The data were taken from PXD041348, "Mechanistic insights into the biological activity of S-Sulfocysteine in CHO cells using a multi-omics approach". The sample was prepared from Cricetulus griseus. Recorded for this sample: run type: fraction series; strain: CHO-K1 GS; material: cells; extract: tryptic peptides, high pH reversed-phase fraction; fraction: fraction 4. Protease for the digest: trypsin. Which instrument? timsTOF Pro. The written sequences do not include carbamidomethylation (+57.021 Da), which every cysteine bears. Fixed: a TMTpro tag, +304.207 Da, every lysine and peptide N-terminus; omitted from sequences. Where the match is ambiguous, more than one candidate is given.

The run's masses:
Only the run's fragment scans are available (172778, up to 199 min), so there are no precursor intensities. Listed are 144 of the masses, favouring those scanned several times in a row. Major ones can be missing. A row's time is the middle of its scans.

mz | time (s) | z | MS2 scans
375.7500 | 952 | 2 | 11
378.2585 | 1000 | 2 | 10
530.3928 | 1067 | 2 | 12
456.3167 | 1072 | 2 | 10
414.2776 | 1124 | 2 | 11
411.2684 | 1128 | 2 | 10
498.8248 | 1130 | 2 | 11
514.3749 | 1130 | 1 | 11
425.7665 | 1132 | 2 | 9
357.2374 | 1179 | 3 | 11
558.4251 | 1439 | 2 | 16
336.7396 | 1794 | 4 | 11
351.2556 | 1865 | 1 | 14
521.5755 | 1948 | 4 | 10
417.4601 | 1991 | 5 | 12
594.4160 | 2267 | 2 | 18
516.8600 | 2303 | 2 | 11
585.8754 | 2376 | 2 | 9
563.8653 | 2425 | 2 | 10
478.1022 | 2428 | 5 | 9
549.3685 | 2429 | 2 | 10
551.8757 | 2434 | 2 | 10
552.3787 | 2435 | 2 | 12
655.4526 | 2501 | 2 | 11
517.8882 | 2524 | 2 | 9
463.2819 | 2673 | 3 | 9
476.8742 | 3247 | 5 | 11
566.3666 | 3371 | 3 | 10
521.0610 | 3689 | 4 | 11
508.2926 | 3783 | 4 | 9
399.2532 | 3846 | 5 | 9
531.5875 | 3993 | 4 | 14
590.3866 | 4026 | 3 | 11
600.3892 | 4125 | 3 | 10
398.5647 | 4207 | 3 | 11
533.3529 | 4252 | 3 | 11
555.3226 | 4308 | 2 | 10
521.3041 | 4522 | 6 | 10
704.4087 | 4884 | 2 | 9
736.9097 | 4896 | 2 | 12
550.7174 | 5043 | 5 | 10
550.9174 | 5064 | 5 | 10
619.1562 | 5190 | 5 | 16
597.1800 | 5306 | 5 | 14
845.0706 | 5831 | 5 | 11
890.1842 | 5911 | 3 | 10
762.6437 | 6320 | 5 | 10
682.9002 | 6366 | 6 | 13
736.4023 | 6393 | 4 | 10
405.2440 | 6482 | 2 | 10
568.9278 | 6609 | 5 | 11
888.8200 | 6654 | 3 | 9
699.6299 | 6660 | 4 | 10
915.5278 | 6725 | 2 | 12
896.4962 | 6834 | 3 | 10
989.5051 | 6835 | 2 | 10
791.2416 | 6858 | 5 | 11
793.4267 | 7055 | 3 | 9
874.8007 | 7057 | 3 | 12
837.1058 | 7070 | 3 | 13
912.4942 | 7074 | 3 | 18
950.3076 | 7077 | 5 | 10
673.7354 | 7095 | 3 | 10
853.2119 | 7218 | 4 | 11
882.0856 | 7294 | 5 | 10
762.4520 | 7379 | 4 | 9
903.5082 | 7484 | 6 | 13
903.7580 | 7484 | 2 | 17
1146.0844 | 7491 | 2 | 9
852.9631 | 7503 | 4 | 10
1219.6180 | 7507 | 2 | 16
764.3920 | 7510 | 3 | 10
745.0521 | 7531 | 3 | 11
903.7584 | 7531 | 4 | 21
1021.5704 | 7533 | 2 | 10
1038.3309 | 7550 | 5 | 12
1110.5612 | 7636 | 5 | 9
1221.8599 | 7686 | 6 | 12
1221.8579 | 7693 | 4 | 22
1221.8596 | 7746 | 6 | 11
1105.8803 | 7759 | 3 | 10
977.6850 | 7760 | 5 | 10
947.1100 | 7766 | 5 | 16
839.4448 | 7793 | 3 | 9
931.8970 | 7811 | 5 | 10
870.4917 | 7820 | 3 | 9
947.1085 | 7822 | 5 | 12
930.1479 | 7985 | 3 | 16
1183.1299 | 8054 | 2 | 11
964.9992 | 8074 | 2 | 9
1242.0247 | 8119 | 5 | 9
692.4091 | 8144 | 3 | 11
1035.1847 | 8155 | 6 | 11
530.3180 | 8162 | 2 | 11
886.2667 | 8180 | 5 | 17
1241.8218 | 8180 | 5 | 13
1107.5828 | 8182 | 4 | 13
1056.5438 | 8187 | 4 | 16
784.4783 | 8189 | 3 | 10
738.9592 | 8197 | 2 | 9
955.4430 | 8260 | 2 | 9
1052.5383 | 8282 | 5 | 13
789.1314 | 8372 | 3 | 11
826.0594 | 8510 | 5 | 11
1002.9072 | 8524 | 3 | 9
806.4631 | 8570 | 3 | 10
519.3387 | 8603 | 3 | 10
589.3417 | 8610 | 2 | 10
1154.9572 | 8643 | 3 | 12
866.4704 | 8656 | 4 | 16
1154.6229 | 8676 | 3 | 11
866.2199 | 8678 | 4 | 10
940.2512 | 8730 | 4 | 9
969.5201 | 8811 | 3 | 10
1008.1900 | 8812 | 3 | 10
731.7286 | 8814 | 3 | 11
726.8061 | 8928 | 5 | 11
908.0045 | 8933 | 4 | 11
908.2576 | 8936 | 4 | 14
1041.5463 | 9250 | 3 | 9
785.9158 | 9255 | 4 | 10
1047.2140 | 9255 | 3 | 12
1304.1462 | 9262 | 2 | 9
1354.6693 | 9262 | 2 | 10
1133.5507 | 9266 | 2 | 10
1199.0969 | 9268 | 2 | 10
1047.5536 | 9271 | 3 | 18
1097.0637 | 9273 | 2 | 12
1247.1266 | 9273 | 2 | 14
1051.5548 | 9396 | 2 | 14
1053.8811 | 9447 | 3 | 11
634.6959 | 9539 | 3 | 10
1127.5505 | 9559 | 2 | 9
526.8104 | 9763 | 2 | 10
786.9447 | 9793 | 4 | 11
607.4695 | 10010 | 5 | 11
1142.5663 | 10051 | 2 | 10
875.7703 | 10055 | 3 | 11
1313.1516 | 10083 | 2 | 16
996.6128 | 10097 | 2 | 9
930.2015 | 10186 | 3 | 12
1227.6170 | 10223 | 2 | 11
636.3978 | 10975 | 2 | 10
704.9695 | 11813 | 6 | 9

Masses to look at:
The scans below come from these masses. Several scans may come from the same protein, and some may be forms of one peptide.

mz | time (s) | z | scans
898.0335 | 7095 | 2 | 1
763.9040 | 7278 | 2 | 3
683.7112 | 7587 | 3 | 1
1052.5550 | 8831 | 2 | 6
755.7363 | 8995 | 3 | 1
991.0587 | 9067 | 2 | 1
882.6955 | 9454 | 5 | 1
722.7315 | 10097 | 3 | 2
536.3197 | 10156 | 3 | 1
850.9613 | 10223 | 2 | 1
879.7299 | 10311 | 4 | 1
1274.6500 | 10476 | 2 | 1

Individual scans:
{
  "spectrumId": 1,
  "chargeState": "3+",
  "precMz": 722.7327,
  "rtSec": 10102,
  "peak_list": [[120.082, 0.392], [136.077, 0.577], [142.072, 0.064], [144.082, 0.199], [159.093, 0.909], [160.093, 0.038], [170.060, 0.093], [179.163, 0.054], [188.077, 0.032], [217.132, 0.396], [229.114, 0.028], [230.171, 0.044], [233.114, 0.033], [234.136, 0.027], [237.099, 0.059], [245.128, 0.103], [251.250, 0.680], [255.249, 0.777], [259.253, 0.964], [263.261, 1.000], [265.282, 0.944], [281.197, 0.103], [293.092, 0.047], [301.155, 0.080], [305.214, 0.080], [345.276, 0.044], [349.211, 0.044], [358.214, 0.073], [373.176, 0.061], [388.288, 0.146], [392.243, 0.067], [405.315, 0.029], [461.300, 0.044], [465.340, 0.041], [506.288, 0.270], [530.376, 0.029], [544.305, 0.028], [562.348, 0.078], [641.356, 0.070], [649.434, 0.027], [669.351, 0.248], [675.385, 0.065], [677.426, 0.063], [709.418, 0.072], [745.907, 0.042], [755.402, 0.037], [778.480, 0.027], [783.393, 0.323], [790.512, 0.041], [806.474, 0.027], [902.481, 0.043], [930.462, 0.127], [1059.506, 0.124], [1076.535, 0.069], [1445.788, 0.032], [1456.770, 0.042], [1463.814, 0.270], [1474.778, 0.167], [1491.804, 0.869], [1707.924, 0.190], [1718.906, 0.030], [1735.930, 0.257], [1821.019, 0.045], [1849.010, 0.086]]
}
Shortlist:
* FDDTFEKNLSSVR [85%]
Protein: Mitogen-activated protein kinase (Nlk, A0A8C2QKP7)
Peak labels: immonium F = 120.08 | y6 = 675.39 | a4 = 755.40 | b4 = 783.39 | b5 = 930.46 | b6 = 1059.51 | a7 = 1463.81 | b7-NH3 = 1474.78 | b7 = 1491.80

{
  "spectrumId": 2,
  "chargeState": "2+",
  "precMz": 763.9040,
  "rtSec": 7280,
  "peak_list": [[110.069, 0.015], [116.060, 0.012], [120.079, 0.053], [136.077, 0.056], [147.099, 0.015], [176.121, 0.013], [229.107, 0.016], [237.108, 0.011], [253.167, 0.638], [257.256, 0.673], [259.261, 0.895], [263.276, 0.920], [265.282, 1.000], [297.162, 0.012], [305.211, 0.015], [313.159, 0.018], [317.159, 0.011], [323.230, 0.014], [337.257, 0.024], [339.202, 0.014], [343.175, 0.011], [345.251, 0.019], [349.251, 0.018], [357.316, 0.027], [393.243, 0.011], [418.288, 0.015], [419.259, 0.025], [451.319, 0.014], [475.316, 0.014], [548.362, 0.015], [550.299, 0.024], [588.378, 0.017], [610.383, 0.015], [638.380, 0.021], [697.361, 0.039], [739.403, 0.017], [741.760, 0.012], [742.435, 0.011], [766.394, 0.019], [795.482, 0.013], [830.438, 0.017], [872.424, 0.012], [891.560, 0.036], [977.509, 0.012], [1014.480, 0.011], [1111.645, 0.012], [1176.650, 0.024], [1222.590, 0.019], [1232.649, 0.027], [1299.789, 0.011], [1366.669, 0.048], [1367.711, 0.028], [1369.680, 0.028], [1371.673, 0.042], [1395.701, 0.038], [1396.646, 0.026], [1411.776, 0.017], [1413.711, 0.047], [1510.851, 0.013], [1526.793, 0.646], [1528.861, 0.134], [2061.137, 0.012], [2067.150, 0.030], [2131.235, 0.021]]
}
Shortlist: no peptide assigned

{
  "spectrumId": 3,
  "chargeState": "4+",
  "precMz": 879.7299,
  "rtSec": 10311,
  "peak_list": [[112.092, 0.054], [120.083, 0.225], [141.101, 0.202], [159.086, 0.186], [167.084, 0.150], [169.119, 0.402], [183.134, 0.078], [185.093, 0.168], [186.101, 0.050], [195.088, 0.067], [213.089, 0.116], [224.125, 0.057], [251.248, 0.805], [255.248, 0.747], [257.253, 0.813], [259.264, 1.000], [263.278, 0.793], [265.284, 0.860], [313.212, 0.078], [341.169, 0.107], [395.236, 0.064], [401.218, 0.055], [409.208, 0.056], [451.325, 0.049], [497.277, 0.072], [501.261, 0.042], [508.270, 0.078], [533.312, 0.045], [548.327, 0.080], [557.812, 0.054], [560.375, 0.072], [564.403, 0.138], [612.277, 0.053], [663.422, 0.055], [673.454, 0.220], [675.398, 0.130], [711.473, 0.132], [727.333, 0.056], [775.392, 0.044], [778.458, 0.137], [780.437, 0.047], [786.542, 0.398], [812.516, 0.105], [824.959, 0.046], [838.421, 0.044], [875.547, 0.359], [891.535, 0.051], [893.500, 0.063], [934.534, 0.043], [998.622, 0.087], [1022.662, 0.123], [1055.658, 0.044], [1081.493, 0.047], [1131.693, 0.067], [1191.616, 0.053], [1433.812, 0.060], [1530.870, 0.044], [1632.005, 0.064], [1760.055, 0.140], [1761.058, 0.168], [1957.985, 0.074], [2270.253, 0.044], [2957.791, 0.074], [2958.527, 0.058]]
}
Shortlist:
* LLCSITGGTSPAQWEDITGTTPLTFIK [90%]
Protein: Ankyrin 3, epithelial (A0A8C2M3W6)
Peak labels: immonium F = 120.08 | y1 = 451.33 | y2 = 564.40 | a3 = 663.42 | y3 = 711.47 | b4 = 778.46 | y4 = 812.52 | b5 = 891.54 | y6 = 1022.66

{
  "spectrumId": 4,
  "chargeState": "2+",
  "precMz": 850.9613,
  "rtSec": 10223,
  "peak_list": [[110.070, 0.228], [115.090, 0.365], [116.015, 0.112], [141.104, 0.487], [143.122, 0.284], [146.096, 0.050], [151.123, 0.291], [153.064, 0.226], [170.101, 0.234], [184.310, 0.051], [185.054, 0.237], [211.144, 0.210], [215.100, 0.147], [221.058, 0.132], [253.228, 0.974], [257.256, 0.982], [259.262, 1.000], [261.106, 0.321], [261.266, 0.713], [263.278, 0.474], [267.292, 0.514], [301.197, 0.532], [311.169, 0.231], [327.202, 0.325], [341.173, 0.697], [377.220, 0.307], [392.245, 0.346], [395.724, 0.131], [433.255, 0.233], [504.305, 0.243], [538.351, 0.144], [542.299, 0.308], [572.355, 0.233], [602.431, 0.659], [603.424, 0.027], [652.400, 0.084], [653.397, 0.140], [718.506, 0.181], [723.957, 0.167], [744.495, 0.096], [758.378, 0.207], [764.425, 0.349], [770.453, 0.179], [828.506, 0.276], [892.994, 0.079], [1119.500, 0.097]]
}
Shortlist: unassigned

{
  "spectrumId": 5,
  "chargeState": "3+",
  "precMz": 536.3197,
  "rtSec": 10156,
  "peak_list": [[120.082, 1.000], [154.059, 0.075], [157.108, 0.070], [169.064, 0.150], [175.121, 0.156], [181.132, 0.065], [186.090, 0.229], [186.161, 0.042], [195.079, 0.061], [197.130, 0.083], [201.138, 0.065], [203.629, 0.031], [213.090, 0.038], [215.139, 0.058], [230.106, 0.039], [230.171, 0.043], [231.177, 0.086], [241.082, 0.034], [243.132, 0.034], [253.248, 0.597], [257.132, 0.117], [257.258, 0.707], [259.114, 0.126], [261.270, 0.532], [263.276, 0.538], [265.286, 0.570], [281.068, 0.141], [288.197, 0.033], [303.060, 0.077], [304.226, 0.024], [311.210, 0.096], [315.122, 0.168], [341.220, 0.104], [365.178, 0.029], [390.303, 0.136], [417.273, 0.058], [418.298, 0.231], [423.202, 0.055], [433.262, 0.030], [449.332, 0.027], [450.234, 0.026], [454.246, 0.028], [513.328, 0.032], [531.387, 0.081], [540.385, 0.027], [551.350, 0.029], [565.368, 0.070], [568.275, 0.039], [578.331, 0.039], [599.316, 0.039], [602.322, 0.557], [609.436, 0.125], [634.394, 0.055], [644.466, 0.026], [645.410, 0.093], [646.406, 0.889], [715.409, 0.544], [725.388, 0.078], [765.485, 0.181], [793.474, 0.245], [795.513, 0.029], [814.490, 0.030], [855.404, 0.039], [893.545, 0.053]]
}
Shortlist:
* LLDFVLGQEIR [98%]
Protein: Metal transporter (Cnnm4, A0A9J7J5F8)
Peak labels: immonium F = 120.08 | y1-H2O = 157.11 | y1 = 175.12 | a1 = 390.30 | b1 = 418.30 | b2 = 531.39 | y5 = 602.32 | b3 = 646.41 | y6 = 715.41 | a4 = 765.49 | b4 = 793.47 | y7 = 814.49

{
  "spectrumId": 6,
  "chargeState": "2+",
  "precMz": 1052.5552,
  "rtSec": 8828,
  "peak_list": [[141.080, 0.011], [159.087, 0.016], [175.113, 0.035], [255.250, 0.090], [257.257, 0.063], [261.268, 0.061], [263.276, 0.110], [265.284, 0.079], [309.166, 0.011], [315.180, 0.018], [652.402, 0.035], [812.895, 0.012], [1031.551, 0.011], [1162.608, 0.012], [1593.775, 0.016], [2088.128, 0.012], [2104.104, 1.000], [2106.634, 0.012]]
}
Shortlist: no peptide assigned

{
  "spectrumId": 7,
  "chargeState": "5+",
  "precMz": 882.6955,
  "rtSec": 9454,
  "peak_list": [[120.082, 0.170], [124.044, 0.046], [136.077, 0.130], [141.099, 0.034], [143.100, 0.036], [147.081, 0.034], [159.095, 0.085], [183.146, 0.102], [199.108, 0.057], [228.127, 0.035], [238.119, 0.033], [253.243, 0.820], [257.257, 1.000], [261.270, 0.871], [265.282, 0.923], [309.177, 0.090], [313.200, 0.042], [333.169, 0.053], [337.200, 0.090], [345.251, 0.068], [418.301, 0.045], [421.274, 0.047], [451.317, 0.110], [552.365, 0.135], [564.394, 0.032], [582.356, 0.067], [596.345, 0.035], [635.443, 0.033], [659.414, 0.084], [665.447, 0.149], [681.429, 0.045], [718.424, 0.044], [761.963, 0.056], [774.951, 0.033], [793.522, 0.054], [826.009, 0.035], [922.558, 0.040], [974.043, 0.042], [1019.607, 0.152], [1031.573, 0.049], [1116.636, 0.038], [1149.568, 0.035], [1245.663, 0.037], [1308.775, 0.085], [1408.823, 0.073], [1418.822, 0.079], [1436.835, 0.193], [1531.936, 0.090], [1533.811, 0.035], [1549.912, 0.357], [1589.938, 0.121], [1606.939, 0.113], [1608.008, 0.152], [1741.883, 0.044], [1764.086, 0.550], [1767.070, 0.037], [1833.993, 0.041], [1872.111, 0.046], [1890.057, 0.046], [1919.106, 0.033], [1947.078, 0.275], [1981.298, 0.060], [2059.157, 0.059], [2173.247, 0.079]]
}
Shortlist:
* IKQESNQIGPEGGILSSTTVPLVQASFPEGALTK [90%]
Protein: Ankyrin 3, epithelial (A0A8C2M3W6)
Peak labels: immonium F = 120.08 | b1 = 418.30 | y1 = 451.32 | y2 = 552.37 | y3 = 665.45 | y6 = 922.56 | b13 2+ = 974.04 | y7 = 1019.61 | b6 = 1308.78 | b7-H2O = 1418.82 | b7 = 1436.84 | b8 = 1549.91 | b9 = 1606.94 | b12 = 1890.06 | b13 = 1947.08 | b15 = 2173.25

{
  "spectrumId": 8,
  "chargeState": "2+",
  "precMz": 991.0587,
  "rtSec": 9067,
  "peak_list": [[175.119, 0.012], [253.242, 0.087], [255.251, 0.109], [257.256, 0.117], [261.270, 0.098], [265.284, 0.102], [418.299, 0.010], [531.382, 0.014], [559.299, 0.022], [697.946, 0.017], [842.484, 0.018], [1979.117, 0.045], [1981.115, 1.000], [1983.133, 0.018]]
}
Shortlist:
* LLGPNAGPDGLIPWTR [90%]
Protein: Signal transducer and activator of transcription (Stat1, G3I9F9)
Peak labels: y1 = 175.12 | b1 = 418.30 | b2 = 531.38 | y4 = 559.30 | y7 = 842.48 | precursor = 1981.12

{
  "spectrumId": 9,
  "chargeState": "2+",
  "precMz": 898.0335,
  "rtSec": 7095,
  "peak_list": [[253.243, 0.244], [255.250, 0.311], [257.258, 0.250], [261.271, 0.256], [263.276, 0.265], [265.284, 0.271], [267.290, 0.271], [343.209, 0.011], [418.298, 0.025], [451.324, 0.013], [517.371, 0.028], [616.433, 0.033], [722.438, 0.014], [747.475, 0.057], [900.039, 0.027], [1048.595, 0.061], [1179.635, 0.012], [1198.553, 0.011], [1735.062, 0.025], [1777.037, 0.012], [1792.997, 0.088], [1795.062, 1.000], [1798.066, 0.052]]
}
Shortlist:
* IVVMPGGGITDK [90%]
Protein: Copper homeostasis protein cutC homolog (Cutc, A0A8C2M2K6)
Peak labels: b1 = 418.30 | y1 = 451.32 | b2 = 517.37 | b3 = 616.43 | b4 = 747.48 | y8 = 1048.60 | y9 = 1179.64 | precursor = 1795.06

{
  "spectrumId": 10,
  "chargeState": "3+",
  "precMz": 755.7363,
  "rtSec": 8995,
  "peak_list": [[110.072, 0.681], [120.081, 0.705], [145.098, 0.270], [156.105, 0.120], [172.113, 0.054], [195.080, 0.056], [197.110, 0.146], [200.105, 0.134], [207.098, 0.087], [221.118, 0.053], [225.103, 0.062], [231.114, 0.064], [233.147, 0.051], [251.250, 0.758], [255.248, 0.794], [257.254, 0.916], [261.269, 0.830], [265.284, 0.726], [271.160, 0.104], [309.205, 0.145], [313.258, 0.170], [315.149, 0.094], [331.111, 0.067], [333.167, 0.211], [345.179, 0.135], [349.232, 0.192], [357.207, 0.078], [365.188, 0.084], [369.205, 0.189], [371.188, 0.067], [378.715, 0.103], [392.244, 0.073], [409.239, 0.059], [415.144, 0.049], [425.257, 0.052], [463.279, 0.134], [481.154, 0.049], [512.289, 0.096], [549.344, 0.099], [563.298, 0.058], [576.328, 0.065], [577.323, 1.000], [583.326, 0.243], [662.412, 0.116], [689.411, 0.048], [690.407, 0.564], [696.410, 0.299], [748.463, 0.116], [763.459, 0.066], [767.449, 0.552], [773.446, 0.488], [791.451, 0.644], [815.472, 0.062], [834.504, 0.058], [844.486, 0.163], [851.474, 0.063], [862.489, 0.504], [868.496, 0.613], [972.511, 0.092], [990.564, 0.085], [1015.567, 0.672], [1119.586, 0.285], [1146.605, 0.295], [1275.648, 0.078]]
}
Shortlist:
* SANLTAQEMFTALASHIR [99%]
Protein: Large ribosomal subunit protein mL53 (Mrpl53, A0A3L7H729)
Peak labels: immonium H = 110.07 | immonium F = 120.08 | b1 = 392.24 | y3 = 425.26 | b2 = 463.28 | y4 = 512.29 | b3 = 577.32 | y5 = 583.33 | a4 = 662.41 | b4 = 690.41 | y6 = 696.41 | a5 = 763.46 | y7 = 767.45 | b5-H2O = 773.45 | b5 = 791.45 | b6-H2O = 844.49 | y8-NH3 = 851.47 | b6 = 862.49 | y8 = 868.50 | b7 = 990.56 | y9 = 1015.57 | b8 = 1119.59 | y10 = 1146.61 | y11 = 1275.65

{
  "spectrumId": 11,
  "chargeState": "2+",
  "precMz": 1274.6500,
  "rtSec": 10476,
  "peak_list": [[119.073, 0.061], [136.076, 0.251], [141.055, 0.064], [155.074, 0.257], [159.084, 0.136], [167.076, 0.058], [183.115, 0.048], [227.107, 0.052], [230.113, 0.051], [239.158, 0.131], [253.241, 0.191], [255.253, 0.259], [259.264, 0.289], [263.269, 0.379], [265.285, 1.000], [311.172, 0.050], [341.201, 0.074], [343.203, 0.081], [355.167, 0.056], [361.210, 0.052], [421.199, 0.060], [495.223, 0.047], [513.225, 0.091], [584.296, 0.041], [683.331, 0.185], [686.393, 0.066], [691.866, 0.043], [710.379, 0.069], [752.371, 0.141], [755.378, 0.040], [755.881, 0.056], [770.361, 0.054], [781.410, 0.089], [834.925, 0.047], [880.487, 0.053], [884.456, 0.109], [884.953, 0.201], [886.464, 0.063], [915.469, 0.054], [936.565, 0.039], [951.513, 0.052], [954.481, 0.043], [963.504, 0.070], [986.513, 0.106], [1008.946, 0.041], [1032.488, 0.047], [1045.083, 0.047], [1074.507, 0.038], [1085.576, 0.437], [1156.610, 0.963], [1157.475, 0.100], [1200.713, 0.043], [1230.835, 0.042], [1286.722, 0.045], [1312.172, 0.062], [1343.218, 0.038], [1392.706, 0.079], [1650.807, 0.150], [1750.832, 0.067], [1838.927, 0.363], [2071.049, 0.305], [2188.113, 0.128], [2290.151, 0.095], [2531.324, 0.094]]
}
Shortlist:
* SFFWNVAPGAESAVASYVTQL [90%]
Protein: Nicastrin (Ncstn, A0A8C2QG42)
Peak labels: immonium Y = 136.08 | y3-H2O = 343.20 | y3 = 361.21 | b3 = 686.39 | y6 = 710.38 | y7 = 781.41 | y8 = 880.49 | y9 = 951.51 | b5 = 986.51 | b6 = 1085.58 | b7 = 1156.61 | y14 = 1392.71 | b13-H2O = 1650.81 | b15 = 1838.93 | b17-H2O = 2071.05 | b18 = 2188.11

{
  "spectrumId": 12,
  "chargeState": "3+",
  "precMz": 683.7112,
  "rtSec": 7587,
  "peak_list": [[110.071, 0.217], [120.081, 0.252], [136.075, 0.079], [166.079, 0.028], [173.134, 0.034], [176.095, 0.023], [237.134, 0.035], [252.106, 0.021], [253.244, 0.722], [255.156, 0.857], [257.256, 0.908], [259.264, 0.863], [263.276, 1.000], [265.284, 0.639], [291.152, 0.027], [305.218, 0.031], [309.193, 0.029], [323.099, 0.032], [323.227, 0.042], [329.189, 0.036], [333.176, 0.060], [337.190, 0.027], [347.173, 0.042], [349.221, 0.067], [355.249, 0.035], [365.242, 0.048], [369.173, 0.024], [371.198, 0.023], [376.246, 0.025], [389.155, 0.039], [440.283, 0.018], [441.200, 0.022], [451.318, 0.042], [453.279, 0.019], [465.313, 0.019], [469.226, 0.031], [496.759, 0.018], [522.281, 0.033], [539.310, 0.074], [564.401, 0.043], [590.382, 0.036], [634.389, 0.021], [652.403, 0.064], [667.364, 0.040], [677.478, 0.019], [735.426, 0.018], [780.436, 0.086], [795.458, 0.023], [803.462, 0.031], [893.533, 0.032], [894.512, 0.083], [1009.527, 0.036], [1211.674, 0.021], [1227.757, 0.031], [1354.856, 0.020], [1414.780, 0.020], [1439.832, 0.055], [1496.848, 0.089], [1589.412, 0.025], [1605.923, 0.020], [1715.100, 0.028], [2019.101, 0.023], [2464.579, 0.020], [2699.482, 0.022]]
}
Shortlist:
* FSLENNFLLQHNIR [85%]
Protein: Signal transducer and activator of transcription (Stat1, G3I9F9)
Peak labels: immonium H = 110.07 | immonium F = 120.08 | y4-NH3 = 522.28 | b2 = 539.31 | b3-H2O = 634.39 | b3 = 652.40 | y5 = 667.36 | y6 = 780.44 | y7 = 893.53 | b6 = 1009.53

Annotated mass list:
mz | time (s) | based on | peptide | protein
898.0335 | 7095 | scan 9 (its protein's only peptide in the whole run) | IVVMPGGGITDK | Cutc (rests on one peptide)
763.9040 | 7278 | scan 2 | unassigned | -
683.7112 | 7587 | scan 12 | FSLENNFLLQHNIR | Stat1
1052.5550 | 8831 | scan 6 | unassigned | -
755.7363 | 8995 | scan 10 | SANLTAQEMFTALASHIR | Mrpl53
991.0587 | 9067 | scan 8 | LLGPNAGPDGLIPWTR | Stat1
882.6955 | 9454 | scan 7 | IKQESNQIGPEGGILSSTTVPLVQASFPEGALTK | Ankyrin 3, epithelial (A0A8C2M3W6)
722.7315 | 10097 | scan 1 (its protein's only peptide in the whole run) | FDDTFEKNLSSVR | Nlk (rests on one peptide)
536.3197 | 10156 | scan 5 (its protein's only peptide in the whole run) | LLDFVLGQEIR | Cnnm4 (rests on one peptide)
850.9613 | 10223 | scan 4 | unassigned | -
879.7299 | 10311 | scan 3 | LLCSITGGTSPAQWEDITGTTPLTFIK | Ankyrin 3, epithelial (A0A8C2M3W6)
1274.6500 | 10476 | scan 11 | SFFWNVAPGAESAVASYVTQL | Ncstn

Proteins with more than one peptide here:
- Scans 3 and 7: 2 peptides of Ankyrin 3, epithelial (A0A8C2M3W6). These scans cover residues 1128-1161 and 1232-1258 of its 2604 residues.
- Scans 8 and 12: 2 peptides of Signal transducer and activator of transcription (Stat1, G3I9F9). These scans cover residues 71-84 and 526-541 of its 749 residues.